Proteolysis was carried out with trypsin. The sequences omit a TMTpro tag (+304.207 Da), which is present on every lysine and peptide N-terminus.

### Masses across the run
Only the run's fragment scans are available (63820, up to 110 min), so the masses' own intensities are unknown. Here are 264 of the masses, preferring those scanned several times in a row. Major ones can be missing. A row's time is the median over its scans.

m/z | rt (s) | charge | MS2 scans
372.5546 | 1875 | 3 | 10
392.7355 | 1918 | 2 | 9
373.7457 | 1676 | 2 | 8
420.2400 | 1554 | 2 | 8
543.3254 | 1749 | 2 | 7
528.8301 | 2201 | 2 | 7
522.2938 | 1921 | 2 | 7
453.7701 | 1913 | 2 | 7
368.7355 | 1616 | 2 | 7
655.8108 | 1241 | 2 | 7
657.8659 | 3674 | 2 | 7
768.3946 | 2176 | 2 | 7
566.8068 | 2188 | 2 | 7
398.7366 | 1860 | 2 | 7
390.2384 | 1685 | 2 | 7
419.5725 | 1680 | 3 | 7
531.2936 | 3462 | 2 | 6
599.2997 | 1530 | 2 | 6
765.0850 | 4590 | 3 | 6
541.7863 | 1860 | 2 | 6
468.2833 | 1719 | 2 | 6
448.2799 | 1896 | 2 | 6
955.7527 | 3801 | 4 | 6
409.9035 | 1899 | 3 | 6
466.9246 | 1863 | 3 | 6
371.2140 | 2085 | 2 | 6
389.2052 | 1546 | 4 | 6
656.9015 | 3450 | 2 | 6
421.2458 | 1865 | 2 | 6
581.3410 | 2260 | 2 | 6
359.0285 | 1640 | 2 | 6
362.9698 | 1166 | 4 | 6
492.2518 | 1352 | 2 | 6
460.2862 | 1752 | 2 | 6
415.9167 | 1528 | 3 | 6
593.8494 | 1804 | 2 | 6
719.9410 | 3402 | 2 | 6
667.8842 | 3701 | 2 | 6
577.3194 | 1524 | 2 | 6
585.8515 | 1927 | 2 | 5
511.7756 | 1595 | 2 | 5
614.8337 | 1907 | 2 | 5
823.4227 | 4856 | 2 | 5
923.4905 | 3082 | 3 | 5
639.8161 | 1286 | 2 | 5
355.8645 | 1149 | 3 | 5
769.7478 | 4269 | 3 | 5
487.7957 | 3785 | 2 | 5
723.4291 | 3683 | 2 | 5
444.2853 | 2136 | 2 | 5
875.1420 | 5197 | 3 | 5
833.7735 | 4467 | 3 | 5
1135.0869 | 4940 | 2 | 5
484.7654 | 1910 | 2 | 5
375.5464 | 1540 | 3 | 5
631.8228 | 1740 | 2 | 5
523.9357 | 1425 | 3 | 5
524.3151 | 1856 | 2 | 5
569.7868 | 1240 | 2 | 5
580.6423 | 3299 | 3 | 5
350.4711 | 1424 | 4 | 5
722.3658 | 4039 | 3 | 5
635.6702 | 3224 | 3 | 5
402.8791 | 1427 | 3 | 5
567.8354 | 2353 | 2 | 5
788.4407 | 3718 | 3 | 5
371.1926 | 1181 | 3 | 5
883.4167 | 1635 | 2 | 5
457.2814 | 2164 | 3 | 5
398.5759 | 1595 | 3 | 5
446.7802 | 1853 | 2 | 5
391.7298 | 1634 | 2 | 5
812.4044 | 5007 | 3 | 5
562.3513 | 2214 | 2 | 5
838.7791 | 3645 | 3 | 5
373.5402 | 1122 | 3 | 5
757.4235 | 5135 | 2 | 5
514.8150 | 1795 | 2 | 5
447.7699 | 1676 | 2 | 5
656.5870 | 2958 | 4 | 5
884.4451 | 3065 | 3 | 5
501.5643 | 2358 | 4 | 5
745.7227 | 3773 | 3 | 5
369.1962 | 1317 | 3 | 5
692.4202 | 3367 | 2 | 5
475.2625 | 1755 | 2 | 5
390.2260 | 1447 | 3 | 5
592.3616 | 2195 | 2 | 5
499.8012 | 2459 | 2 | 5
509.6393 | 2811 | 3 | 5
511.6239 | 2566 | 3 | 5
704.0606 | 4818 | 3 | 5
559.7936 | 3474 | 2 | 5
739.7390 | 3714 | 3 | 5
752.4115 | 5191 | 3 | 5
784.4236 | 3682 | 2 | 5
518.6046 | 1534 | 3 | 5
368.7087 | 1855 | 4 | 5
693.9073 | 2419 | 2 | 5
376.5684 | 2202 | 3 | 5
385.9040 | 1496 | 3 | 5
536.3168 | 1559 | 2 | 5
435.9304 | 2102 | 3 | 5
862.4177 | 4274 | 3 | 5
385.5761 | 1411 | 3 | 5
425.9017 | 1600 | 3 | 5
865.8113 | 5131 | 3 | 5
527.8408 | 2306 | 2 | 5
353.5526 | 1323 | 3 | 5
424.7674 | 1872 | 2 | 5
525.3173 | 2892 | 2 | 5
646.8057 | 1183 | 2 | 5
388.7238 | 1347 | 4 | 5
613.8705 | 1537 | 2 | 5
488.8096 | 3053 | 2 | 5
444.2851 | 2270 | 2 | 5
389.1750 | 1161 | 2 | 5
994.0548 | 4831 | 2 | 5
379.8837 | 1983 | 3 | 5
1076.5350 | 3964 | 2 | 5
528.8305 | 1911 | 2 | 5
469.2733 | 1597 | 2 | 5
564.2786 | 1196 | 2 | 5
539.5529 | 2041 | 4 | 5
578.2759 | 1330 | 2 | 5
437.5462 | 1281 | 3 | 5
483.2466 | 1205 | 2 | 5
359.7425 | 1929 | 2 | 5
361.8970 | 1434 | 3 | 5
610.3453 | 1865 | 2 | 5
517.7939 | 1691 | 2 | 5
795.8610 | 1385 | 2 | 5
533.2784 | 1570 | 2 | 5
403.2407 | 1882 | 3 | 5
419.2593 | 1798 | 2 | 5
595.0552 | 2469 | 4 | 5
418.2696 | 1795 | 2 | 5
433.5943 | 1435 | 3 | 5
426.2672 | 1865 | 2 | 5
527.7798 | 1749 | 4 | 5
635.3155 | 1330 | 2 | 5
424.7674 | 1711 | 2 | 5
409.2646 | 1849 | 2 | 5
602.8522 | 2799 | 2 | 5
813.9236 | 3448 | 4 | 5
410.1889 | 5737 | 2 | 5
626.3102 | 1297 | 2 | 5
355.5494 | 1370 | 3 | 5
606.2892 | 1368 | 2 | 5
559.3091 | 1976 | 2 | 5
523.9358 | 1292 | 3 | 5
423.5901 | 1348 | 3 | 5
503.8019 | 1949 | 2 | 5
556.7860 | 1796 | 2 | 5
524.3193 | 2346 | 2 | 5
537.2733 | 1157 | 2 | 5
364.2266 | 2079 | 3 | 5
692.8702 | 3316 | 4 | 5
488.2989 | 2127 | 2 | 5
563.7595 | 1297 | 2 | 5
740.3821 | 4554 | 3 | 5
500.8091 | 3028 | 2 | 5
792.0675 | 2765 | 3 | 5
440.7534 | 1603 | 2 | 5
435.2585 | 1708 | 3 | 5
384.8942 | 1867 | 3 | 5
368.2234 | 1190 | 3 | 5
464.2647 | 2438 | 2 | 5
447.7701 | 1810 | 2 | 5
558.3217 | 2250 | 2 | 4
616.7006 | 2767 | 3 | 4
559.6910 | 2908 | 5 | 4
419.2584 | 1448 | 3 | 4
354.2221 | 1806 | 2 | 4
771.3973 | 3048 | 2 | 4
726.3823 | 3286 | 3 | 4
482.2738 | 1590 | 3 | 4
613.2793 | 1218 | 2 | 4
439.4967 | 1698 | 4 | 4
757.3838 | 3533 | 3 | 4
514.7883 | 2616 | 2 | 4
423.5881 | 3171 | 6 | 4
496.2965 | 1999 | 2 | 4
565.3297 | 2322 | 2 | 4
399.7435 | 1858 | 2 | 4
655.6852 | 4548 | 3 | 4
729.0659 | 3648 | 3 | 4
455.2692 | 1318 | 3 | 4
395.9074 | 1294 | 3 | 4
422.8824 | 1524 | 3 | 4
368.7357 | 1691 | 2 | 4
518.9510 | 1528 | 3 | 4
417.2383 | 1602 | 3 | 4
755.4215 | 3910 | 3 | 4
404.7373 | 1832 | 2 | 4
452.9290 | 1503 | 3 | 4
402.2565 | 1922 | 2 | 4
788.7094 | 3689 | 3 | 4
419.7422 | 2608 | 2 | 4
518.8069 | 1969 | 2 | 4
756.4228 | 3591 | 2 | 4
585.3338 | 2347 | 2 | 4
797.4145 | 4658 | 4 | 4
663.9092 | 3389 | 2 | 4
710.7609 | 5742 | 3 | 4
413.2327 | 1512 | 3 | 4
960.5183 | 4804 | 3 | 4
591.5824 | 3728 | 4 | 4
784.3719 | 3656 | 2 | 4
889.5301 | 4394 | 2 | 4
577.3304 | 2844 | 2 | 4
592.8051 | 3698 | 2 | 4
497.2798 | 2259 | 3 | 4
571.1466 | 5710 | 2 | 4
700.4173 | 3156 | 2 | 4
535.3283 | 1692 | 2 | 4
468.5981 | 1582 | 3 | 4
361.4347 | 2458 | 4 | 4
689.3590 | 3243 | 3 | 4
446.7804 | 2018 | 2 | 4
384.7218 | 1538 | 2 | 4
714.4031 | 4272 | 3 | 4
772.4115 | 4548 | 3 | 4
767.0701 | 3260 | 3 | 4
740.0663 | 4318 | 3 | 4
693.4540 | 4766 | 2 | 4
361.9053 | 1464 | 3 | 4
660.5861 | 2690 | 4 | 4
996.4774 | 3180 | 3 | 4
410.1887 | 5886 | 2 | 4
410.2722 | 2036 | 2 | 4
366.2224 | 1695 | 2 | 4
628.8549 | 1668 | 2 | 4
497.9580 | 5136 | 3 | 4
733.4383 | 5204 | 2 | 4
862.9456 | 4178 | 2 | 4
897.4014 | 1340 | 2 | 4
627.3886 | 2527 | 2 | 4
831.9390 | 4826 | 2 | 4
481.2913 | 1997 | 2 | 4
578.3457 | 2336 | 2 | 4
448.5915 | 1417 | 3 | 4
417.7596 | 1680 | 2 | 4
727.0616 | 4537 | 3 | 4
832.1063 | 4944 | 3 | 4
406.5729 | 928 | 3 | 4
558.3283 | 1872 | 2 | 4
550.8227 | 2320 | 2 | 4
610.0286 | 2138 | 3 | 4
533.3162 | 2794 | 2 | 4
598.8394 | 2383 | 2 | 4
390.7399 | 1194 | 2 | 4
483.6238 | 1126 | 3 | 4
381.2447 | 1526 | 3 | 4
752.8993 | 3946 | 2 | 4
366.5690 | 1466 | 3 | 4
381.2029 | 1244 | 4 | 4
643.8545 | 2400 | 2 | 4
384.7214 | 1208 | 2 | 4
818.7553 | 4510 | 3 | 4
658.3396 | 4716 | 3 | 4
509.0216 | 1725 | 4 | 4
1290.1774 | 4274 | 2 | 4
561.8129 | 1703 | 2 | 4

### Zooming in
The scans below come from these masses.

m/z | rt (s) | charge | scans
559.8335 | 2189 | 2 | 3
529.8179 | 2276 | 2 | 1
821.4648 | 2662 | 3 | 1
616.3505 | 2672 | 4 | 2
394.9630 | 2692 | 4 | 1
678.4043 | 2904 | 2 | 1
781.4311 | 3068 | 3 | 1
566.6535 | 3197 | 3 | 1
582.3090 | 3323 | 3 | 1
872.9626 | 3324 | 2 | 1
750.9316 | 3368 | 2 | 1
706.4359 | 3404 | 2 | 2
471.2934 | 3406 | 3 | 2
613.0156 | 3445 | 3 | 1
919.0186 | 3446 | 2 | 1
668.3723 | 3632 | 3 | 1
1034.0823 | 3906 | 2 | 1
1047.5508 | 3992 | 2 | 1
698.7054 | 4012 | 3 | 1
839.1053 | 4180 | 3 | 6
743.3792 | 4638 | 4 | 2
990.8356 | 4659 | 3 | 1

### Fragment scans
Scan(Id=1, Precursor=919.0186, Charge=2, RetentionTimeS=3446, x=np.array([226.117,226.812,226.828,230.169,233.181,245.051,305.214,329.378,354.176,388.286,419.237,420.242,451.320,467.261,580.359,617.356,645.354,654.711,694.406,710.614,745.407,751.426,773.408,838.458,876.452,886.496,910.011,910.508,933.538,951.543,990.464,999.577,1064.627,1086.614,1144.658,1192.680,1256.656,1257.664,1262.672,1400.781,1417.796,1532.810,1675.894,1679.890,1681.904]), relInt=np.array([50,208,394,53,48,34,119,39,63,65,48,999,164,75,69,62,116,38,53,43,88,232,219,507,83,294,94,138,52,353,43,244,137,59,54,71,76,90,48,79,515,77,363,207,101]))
Candidate sequences:
1. DPQQIISGNEK (prob. 0.99)
Interpreted peaks:
420.242 b1
1417.796 y10
838.458 y5
951.543 y6
886.496 b5
999.577 b6
751.426 y4
773.408 b4
451.320 y1
910.508 precursor-17^2
1064.627 y7
305.214 cleaved tag
645.354 b3
910.011 precursor-18^2
1257.664 b9
1400.781 y10-17
467.261 int(PQQI)
1192.680 y8
580.359 y2
354.176 int(PQQ)
617.356 a3
1086.614 b7
694.406 y3
933.538 y6-18
226.117 int(PQ)

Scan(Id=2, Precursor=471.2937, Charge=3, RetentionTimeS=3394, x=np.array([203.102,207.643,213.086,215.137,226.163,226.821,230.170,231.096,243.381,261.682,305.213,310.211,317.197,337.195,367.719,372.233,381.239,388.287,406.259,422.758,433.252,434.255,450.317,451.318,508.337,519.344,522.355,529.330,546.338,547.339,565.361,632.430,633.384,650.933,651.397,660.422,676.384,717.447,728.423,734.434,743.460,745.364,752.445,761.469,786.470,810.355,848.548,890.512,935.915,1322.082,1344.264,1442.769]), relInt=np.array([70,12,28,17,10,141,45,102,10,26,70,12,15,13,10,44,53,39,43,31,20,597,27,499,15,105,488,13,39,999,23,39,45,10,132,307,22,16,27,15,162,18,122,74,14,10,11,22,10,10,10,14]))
Candidate sequences:
1. EIITEAK (prob. 0.99)
Interpreted peaks:
547.339 b2
434.255 b1
451.318 y1
522.355 y2
660.422 b3
743.460 b4-18
651.397 y3
752.445 y4
519.344 a2
231.096 int(TE)
761.469 b4
305.213 cleaved tag
203.102 int(TE-28)
633.384 y3-18
406.259 a1
632.430 a3
213.086 int(TE-18)
261.682 y2^2
890.512 b5
215.137 int(IT)
317.197 y3-18^2
734.434 y4-18
529.330 b2-18
367.719 y4-18^2
226.163 y1^2

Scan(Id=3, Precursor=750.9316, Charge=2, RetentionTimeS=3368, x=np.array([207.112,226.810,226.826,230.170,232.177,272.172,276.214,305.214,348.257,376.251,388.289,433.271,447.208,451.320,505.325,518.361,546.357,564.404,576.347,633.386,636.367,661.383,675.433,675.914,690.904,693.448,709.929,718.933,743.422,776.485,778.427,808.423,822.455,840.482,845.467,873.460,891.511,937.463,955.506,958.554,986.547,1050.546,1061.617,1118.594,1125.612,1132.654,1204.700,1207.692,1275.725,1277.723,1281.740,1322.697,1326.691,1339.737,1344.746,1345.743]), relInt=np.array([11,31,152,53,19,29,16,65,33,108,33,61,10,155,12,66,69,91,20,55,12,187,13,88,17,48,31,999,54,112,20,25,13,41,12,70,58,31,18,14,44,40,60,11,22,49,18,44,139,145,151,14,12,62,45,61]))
Candidate sequences:
1. AGIDM[+15.9949]ELK (prob. 0.99)
Interpreted peaks:
718.933 precursor-64^2
661.383 b4
451.320 y1
776.485 y4-64
376.251 b1
564.404 y2
873.460 b6-64
546.357 b3
518.361 a3
305.214 cleaved tag
433.271 b2
1061.617 y7-64
891.511 y5-64
633.386 a4
693.448 y3
986.547 b7-64
840.482 y4
1050.546 b7
348.257 a1
937.463 b6
808.423 b5
1125.612 y7
955.506 y5
675.433 y3-18

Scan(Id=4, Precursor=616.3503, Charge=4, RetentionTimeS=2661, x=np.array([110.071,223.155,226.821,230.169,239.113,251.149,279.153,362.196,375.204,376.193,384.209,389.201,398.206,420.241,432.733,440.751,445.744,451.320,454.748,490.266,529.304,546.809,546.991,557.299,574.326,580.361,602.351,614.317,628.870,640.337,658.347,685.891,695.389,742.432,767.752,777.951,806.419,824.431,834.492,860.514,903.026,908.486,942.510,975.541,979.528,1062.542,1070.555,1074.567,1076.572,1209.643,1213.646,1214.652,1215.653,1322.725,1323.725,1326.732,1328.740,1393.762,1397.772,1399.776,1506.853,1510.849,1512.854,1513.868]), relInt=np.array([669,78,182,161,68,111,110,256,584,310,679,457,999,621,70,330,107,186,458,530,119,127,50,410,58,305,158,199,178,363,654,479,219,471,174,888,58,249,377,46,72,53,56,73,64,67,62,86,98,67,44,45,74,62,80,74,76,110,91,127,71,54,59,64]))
Candidate sequences:
1. DHTHLALNKEDEK (prob. 0.99)
Interpreted peaks:
398.206 b4^2
777.951 y8^2
110.071 imm H
658.347 b3
420.241 b1
490.266 b6^2
685.891 y6^2
742.432 y7^2
454.748 b5^2
389.201 b4-18^2
557.299 b2
834.492 y9^2
640.337 b3-18
580.361 y2
824.431 y4
695.389 y3
451.320 y1
628.870 y5^2
602.351 y10^3
546.809 b7^2
529.304 a2
251.149 int(HL)
279.153 b2^2
445.744 b5-18^2
223.155 int(HL-28)
903.026 y10^2
239.113 int(HT)
979.528 b6
806.419 y4-18
908.486 b5
546.991 b9^3

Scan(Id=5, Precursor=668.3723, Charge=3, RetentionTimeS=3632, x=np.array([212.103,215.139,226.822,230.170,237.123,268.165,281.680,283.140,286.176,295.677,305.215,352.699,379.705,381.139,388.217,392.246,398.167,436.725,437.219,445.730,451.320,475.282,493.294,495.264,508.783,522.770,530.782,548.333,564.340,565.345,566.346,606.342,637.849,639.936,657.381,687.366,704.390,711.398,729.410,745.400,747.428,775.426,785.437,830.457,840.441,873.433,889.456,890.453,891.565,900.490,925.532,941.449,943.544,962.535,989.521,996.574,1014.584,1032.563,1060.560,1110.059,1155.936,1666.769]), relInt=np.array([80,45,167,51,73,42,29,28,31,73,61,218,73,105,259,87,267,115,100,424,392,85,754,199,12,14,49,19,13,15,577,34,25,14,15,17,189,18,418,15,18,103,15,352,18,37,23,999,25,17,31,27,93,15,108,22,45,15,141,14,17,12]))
Candidate sequences:
1. STPNADVALTYDK (prob. 0.99)
Interpreted peaks:
890.453 b6
493.294 b2
566.346 y2
729.410 y3
451.320 y1
830.457 y4
398.167 int(PNAD)
704.390 b4
1060.560 b8
989.521 b7
775.426 b5
943.544 y5
392.246 b1
475.282 b2-18
212.103 int(PN)
305.215 cleaved tag
1014.584 y6
215.139 int(LT)
268.165 int(ALT-18)
873.433 b6-17
925.532 y5-18
286.176 int(ALT)
283.140 int(PNA)
996.574 y6-18
548.333 y2-18
711.398 y3-18
747.428 a5
687.366 b4-17
1032.563 a8
Likely co-fragmented peptide: VSDYDGYNQFVVHR (3+), giving b3 606.342, y5 657.381, y6 785.437, b6 941.449

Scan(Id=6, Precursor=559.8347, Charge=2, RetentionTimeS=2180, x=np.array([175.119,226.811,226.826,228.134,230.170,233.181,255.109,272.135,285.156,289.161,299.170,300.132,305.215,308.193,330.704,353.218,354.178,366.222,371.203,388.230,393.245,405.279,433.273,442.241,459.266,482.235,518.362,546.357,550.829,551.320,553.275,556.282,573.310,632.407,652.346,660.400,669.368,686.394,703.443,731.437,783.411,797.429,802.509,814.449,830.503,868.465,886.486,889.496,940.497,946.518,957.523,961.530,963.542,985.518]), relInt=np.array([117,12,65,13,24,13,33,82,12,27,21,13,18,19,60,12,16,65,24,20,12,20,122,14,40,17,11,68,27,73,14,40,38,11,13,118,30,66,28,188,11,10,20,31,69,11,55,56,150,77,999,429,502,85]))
Candidate sequences:
1. QLNAVNR (prob. 0.99)
Interpreted peaks:
731.437 b4
433.273 b1
660.400 b3
175.119 y1
272.135 y2-17
551.320 precursor-17^2
830.503 b5
546.357 b2
686.394 y6
556.282 y5-17
459.266 y4
573.310 y5
669.368 y6-17
703.443 a4
289.161 y2
550.829 precursor-18^2
371.203 y3-17
299.170 int(LNA)
405.279 a1
388.230 y3
802.509 a5
305.215 cleaved tag
442.241 y4-17
285.156 int(NAV)
518.362 a2
632.407 a3

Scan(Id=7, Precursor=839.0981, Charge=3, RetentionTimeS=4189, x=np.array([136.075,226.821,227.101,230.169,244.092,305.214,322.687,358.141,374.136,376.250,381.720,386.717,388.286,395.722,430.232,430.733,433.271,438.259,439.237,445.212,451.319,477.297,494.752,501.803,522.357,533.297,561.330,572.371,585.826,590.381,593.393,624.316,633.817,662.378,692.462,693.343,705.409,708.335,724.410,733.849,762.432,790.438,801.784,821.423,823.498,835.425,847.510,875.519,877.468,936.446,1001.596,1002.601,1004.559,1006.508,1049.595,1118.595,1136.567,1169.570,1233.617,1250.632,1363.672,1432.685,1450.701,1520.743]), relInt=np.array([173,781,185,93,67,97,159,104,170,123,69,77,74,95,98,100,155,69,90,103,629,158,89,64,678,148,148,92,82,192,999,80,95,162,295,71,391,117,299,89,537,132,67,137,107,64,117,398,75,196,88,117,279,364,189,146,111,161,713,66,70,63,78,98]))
Candidate sequences:
1. QQTQSEYLPSIDINAQYGR (prob. 0.99)
Interpreted peaks:
1233.617 y11
1006.508 b6
936.446 y8
136.075 imm Y
662.378 b3
1169.570 b7
433.271 b1
561.330 b2
821.423 y7
790.438 b4
708.335 y6
1136.567 y10
305.214 cleaved tag
877.468 b5
Likely co-fragmented peptide: ATIDGLENMNSPEM[+15.9949]VAAK (3+), giving y1 451.319, b2 477.297, y2 522.357, b3 590.381, y3 593.393, y4 692.462, b4 705.409, b5 762.432, b7 1004.559, b8 1118.595, b10 1363.672

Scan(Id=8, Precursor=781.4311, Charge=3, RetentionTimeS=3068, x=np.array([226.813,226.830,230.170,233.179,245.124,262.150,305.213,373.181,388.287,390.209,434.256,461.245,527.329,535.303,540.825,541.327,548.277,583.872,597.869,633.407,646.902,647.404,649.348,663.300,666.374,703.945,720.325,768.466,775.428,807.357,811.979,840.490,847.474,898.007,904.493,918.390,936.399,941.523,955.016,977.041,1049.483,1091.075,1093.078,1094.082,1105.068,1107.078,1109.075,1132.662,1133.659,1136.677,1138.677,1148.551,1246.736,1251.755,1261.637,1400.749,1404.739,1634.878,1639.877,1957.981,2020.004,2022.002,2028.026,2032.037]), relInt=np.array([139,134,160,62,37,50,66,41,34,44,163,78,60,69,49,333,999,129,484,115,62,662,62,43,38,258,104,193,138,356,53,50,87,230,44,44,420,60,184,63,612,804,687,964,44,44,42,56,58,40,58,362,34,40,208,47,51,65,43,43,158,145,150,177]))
Candidate sequences:
1. ETNKLVIESGDSAQSR (prob. 0.99)
Interpreted peaks:
548.277 y5
647.404 b6^2
1049.483 y10
597.869 b5^2
936.399 y9
1148.551 y11
807.357 y8
541.327 b4^2
703.945 b7^2
898.007 b11^2
1261.637 y12
768.466 b8^2
955.016 y15^2
434.256 b1
775.428 precursor-18^3
720.325 y7
847.474 y13^2
461.245 y4
535.303 b2
305.213 cleaved tag
977.041 b13^2
649.348 b3
941.523 b12^2
811.979 b9^2
262.150 y2
840.490 b10^2
918.390 y9-18
390.209 y3
904.493 y14^2
663.300 y6
373.181 y3-17
245.124 y2-17

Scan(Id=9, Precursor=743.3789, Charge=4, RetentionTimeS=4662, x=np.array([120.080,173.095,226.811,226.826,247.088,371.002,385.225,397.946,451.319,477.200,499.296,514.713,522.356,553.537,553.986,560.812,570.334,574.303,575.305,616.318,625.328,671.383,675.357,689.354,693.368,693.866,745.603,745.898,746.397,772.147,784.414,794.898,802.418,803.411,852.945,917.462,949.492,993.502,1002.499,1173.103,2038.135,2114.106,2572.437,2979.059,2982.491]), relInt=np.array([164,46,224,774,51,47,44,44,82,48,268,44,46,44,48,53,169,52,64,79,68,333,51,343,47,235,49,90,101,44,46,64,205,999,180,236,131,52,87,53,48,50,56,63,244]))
Candidate sequences:
1. ADRQPEFTQIDVETSFMTAPQVR (prob. 0.99)
Interpreted peaks:
803.411 b11^2
689.354 b9^2
671.383 y6
499.296 y4
917.462 b13^2
802.418 y7
852.945 b12^2
570.334 y5
120.080 imm F
949.492 y8
746.397 b10^2 isotope
745.898 b10^2
1002.499 b15-18^2
616.318 b8-18^2
625.328 b8^2
794.898 b11-17^2
784.414 y7-18

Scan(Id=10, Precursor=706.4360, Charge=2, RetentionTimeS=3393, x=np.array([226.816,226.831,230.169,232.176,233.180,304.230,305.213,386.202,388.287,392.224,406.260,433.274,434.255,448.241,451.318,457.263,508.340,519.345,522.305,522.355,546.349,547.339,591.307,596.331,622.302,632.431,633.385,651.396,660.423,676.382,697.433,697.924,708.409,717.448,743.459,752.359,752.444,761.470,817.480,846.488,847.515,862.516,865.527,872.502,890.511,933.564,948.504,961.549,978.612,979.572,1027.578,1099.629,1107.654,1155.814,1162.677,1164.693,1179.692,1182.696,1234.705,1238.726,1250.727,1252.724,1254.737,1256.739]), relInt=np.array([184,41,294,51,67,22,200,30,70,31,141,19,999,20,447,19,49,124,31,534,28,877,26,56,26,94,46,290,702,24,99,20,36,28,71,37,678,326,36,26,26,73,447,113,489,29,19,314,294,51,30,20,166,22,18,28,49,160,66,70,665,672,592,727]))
The same neutral mass as scan 2, at another charge and at about the same time. Recurring here: scan 2's b2, b3, b4, b5, y1, y2, y3 and y4.
Candidate sequences:
1. EIITEAK (prob. 0.99)
Interpreted peaks:
434.255 b1
547.339 b2
660.423 b3
752.444 y4
522.355 y2
890.511 b5
451.318 y1
865.527 y5
761.470 b4
961.549 b6
978.612 y6
651.396 y3
305.213 cleaved tag
406.260 a1
519.345 a2
872.502 b5-18
697.433 precursor-18^2
632.431 a3
862.516 a5
743.459 b4-18
633.385 y3-18
847.515 y5-18
697.924 precursor-17^2
457.263 int(IITE)

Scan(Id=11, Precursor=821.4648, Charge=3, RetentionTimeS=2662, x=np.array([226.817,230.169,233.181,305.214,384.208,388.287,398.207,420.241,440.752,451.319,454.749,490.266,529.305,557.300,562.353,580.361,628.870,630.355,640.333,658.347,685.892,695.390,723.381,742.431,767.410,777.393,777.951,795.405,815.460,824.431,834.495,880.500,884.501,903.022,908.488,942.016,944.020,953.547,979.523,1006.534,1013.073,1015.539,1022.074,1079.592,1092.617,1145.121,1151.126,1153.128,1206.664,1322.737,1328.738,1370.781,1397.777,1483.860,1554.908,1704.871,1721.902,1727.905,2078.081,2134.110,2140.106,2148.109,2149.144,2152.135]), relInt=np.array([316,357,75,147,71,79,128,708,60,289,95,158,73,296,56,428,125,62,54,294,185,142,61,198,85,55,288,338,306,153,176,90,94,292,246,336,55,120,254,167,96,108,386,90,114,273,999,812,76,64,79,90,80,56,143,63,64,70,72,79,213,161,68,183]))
Same neutral mass as scan 4, in a different charge state and at about the same time. Shared peaks include scan 4's y3, y4, y5^2, y6^2, y7^2, y8^2, y9^2 and y10^2.
Candidate sequences:
1. DHTHLALNKEDEK (prob. 0.99)
Interpreted peaks:
420.241 b1
580.361 y2
1022.074 y12^2
795.405 b4
942.016 b11^2
815.460 precursor-18^3
557.300 b2
658.347 b3
903.022 y10^2
451.319 y1
777.951 y8^2
979.523 b6
908.488 b5
742.431 y7^2
685.892 y6^2
834.495 y9^2
1006.534 b12^2
490.266 b6^2
824.431 y4
305.214 cleaved tag
1554.908 y8
695.390 y3
398.207 b4^2
628.870 y5^2
953.547 y11^2
1092.617 b7
1013.073 y12-18^2
454.749 b5^2
884.501 b10^2
1370.781 y6
880.500 a5
767.410 a4
1206.664 b8
529.305 a2
630.355 a3
562.353 y2-18
1483.860 y7
777.393 b4-18
640.333 b3-18

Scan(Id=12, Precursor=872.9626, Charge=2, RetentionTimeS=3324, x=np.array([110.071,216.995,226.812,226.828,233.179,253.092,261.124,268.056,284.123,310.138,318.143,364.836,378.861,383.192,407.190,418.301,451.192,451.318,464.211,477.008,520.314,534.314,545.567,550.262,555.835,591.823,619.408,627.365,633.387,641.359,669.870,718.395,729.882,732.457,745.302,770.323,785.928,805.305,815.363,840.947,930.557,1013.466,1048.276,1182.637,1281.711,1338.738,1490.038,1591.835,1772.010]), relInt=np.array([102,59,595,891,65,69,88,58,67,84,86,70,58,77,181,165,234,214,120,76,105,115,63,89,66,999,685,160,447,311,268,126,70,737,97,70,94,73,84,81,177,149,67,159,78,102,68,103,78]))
Candidate sequences:
1. ISQVPTHDVGPYQ (prob. 0.99)
Interpreted peaks:
591.823 b8^2
732.457 b4
633.387 b3
641.359 b9^2
669.870 b10^2
451.192 int(PTHD)
407.190 y3
930.557 b6
418.301 b1
1182.637 b8
1013.466 y9
718.395 b11^2
464.211 y4
534.314 b7^2
110.071 imm H
1338.738 b10
550.262 int(PTHDV)
261.124 int(PY)
318.143 int(GPY)
310.138 y2
815.363 y7
1281.711 b9
253.092 int(HD)

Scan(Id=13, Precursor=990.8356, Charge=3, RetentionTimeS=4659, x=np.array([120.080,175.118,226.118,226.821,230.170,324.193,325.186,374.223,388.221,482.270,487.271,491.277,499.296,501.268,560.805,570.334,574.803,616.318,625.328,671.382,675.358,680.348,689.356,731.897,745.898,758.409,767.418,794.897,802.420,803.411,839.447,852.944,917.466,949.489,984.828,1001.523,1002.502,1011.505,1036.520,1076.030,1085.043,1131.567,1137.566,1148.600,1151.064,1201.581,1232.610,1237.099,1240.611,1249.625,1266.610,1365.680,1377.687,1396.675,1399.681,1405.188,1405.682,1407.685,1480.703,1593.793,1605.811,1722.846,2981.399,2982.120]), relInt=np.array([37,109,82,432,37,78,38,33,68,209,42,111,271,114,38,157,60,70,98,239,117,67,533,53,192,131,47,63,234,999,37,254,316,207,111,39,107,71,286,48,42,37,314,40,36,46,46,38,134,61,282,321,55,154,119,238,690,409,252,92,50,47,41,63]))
The same neutral mass as scan 9, at another charge and at about the same time. The peaks in common include scan 9's b11^2, b12^2, b13^2, y4, y5, y6, y7 and y8.
Candidate sequences:
1. ADRQPEFTQIDVETSFMTAPQVR (prob. 0.99)
Interpreted peaks:
803.411 b11^2
689.356 b9^2
1365.680 y12
917.466 b13^2
1137.566 y10
1036.520 y9
1266.610 y11
499.296 y4
852.944 b12^2
1480.703 y13
671.382 y6
802.420 y7
482.270 y4-17
949.489 y8
745.898 b10^2
570.334 y5
1240.611 y21^2
758.409 b4-17
501.268 b6^2
491.277 b2
984.828 precursor-18^3
175.118 y1
1002.502 b15-18^2
625.328 b8^2
1593.793 y14
226.118 int(QP)
324.193 b3^2
1011.505 b15^2
616.318 b8-18^2
388.221 b4^2
680.348 b9-18^2
794.897 b11-17^2
574.803 b7^2
1605.811 b11
1076.030 b16-18^2
1232.610 b8-17
1085.043 b16^2
1148.600 b7
1001.523 b6
325.186 int(PQV)
1131.567 b7-17
120.080 imm F

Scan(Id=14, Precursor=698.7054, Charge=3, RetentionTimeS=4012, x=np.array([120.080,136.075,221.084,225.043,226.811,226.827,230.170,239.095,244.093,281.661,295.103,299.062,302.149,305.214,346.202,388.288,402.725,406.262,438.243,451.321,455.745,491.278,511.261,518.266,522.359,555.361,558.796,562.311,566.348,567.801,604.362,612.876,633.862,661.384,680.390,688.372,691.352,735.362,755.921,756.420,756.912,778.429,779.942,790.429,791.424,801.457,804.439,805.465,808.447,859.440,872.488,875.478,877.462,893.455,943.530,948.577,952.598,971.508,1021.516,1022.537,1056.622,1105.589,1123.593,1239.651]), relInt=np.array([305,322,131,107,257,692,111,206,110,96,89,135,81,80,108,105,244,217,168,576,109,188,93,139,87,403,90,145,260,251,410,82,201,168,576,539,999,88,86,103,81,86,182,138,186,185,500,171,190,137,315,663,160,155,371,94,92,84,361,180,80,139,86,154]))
Candidate sequences:
1. EGAELAFTYQNDK (prob. 0.99)
Interpreted peaks:
691.352 b4
875.478 b6
680.390 y3
451.321 y1
804.439 b5
136.075 imm Y
120.080 imm F
566.348 y2
406.262 a1
808.447 y4
491.278 b2
791.424 y4-17
1022.537 b7
562.311 b3
1105.589 b8-18
790.429 y4-18
1123.593 b8
971.508 y5
305.214 cleaved tag

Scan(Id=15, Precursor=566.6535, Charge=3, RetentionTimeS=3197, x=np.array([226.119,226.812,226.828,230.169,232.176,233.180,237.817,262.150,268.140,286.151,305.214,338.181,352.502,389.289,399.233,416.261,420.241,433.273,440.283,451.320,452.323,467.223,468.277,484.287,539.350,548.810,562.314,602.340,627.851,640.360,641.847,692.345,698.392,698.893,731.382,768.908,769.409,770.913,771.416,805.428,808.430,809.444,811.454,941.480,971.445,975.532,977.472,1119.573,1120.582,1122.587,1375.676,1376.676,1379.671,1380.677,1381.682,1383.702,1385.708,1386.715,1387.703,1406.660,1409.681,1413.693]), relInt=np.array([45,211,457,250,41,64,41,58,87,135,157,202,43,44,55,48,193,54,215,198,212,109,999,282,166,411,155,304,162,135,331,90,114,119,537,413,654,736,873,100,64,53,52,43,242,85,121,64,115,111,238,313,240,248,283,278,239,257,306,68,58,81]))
Candidate sequences:
1. DKDEWLQR (prob. 0.99)
Interpreted peaks:
731.382 y5
548.810 b4^2
641.847 b5^2
602.340 y4
484.287 b3^2
420.241 b1
305.214 cleaved tag
286.151 y2-17
698.893 b6^2 isotope
698.392 b6^2
399.233 y3-17
416.261 y3

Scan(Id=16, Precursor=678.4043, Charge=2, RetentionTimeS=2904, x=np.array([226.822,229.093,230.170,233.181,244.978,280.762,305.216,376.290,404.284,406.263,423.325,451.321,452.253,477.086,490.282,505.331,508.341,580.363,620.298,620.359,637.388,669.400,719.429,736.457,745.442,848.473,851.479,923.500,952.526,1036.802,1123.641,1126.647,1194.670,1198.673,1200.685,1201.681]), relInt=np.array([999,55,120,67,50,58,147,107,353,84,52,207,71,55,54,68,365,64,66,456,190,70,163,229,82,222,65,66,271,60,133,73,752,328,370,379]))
Candidate sequences:
1. VTDVEGK (prob. 0.99)
Interpreted peaks:
620.359 b3
508.341 y2
404.284 b1
952.526 y6
736.457 y4
848.473 b5
451.321 y1
637.388 y3
719.429 b4
305.216 cleaved tag
376.290 a1
669.400 precursor-18^2
505.331 b2
851.479 y5

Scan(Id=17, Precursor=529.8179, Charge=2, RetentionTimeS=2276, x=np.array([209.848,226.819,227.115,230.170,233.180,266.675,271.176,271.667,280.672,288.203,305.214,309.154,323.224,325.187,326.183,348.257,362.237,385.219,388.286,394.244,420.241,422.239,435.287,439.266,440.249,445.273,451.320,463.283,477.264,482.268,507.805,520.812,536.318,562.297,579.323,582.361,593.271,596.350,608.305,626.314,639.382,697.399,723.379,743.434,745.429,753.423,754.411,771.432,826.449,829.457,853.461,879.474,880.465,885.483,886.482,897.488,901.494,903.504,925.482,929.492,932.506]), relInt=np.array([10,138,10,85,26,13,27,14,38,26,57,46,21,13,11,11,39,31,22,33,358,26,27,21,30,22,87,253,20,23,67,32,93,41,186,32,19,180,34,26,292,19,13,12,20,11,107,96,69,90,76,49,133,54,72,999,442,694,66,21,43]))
Candidate sequences: not identified

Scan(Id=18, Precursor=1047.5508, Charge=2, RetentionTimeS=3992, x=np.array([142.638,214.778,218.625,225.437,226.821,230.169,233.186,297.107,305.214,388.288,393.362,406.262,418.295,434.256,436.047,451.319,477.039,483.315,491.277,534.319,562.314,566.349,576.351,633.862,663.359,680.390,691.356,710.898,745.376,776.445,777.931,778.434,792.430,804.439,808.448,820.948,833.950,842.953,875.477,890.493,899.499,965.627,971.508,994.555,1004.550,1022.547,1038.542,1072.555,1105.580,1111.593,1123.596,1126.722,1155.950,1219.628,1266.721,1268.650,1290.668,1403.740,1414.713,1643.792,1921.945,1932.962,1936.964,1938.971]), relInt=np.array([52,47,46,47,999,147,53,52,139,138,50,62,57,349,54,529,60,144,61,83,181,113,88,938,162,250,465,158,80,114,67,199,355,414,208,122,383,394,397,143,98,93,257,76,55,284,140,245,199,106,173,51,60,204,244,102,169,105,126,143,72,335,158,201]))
Same neutral mass as scan 14, in a different charge state and at about the same time. The peaks in common include scan 14's b6, b7, b8, y1, y2, y3, y4 and y5.
Candidate sequences:
1. EGAELAFTYQNDK (prob. 0.99)
Interpreted peaks:
451.319 y1
691.356 b4
804.439 b5
875.477 b6
434.256 b1
1022.547 b7
971.508 y5
680.390 y3
1072.555 y6
808.448 y4
1219.628 y7
1105.580 b8-18
562.314 b3
1123.596 b8
1290.668 y8
663.359 y3-17
1643.792 b12
1038.542 precursor-18^2
305.214 cleaved tag
1414.713 b10
776.445 a5
566.349 y2
1403.740 y9
1268.650 b9-18
534.319 a3
994.555 a7
406.262 a1
491.277 b2

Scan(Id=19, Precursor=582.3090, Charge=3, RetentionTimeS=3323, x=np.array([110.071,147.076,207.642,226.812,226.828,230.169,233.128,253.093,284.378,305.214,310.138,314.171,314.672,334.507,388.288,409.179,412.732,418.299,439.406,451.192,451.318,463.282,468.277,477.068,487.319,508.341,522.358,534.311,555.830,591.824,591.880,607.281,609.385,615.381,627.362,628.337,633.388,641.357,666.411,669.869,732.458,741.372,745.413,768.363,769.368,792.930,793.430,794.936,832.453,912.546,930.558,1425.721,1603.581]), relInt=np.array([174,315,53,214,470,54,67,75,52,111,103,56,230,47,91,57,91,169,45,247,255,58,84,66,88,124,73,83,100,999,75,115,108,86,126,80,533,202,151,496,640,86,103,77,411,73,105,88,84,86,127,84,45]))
The same neutral mass as scan 12, at another charge and at about the same time. Shared peaks include that scan's b3, b4, b6, b7^2, b8^2, b9^2, b10^2 and y2.
Candidate sequences:
1. ISQVPTHDVGPYQ (prob. 0.99)
Interpreted peaks:
591.824 b8^2
732.458 b4
633.388 b3
669.869 b10^2
147.076 y1
451.192 int(PTHD)
641.357 b9^2
110.071 imm H
418.299 b1
930.558 b6
607.281 int(PTHDVG)
305.214 cleaved tag
310.138 y2
487.319 b2-18
615.381 b3-18
912.546 b6-18
534.311 b7^2
253.093 int(HD)
409.179 int(HDVG)

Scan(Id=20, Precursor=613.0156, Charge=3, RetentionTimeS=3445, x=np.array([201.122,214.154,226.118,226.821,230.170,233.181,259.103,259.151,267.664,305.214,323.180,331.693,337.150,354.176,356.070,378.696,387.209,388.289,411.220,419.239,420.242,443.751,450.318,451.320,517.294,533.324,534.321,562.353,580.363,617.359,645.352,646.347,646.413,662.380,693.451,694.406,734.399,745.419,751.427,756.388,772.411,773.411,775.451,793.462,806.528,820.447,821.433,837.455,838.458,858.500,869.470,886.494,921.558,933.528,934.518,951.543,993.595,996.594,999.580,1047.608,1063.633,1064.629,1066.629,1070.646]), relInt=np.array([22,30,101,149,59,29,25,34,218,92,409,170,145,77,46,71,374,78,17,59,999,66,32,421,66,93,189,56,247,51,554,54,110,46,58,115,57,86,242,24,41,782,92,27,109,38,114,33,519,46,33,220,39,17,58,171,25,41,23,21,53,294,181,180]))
Same neutral mass as scan 1, at another charge and at about the same time. The peaks in common include scan 1's b6, y1, y2, y3, y4, y5, y6 and y7.
Candidate sequences:
1. DPQQIISGNEK (prob. 0.99)
Interpreted peaks:
420.242 b1
773.411 b4
645.352 b3
838.458 y5
451.320 y1
1064.629 y7
580.363 y2
751.427 y4
886.494 b5
951.543 y6
694.406 y3
821.433 y5-17
226.118 int(PQ)
305.214 cleaved tag
745.419 a4
354.176 int(PQQ)
517.294 b2
934.518 y6-17
734.399 y4-17
562.353 y2-18
617.359 a3
858.500 a5
820.447 y5-18
869.470 b5-17
259.103 int(SGN)
756.388 b4-17
999.580 b6
201.122 int(IS)
1047.608 y7-17
411.220 y5-17^2
933.528 y6-18

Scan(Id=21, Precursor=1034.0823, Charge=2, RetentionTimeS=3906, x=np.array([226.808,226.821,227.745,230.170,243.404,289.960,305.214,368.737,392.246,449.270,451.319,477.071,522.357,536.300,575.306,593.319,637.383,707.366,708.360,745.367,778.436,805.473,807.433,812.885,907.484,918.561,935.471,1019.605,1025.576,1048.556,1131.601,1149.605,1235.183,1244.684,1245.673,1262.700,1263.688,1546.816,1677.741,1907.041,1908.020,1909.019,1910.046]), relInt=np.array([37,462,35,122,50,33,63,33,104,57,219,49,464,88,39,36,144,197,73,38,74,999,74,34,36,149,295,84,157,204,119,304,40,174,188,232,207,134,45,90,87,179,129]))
Candidate sequences:
1. SGSGNVELTLPADAK (prob. 0.99)
Interpreted peaks:
805.473 y5
522.357 y2
1149.605 b9
935.471 b7
1262.700 b10
451.319 y1
1048.556 b8
707.366 b5
1245.673 b10-17
1244.684 b10-18
1025.576 precursor-17^2
918.561 y6
637.383 y3
1131.601 b9-18
392.246 b1
536.300 b3
1019.605 y7
305.214 cleaved tag
449.270 b2
575.306 b4-18
593.319 b4
907.484 a7

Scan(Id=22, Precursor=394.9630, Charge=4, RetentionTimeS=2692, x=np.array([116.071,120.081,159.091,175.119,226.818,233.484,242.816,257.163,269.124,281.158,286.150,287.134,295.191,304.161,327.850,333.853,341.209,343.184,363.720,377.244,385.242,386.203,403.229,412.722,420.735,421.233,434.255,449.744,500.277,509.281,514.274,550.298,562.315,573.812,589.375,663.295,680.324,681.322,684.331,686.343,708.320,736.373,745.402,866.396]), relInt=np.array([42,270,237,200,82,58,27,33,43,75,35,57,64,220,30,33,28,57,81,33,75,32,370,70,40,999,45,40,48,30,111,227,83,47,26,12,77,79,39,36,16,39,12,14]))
Candidate sequences:
1. QRHDWFVER (prob. 0.99)
Interpreted peaks:
421.233 b4^2
403.229 y3
120.081 imm F
159.091 imm W
550.298 y4
304.161 y2
175.119 y1
514.274 b5^2
363.720 b3^2
281.158 b4^3
412.722 b4-17^2
295.191 b2^2
343.184 b5^3
287.134 y2-17
736.373 y5
286.150 y2-18
386.203 y3-17
242.816 b3^3
589.375 b2

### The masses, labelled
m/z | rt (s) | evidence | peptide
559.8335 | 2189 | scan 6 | QLNAVNR
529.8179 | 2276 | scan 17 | unknown
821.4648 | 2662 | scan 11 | DHTHLALNKEDEK
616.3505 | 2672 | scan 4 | DHTHLALNKEDEK
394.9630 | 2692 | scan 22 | QRHDWFVER
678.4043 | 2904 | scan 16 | VTDVEGK
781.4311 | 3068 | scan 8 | ETNKLVIESGDSAQSR
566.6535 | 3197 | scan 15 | DKDEWLQR
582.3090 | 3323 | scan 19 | ISQVPTHDVGPYQ
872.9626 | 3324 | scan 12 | ISQVPTHDVGPYQ
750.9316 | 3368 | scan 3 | AGIDM[+15.9949]ELK
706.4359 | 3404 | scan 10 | EIITEAK
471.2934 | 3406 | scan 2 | EIITEAK
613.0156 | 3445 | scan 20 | DPQQIISGNEK
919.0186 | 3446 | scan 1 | DPQQIISGNEK
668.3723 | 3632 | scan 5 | STPNADVALTYDK
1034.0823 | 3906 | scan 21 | SGSGNVELTLPADAK
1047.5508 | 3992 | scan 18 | EGAELAFTYQNDK
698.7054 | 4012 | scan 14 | EGAELAFTYQNDK
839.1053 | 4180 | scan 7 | QQTQSEYLPSIDINAQYGR
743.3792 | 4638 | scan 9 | ADRQPEFTQIDVETSFMTAPQVR
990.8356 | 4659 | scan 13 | ADRQPEFTQIDVETSFMTAPQVR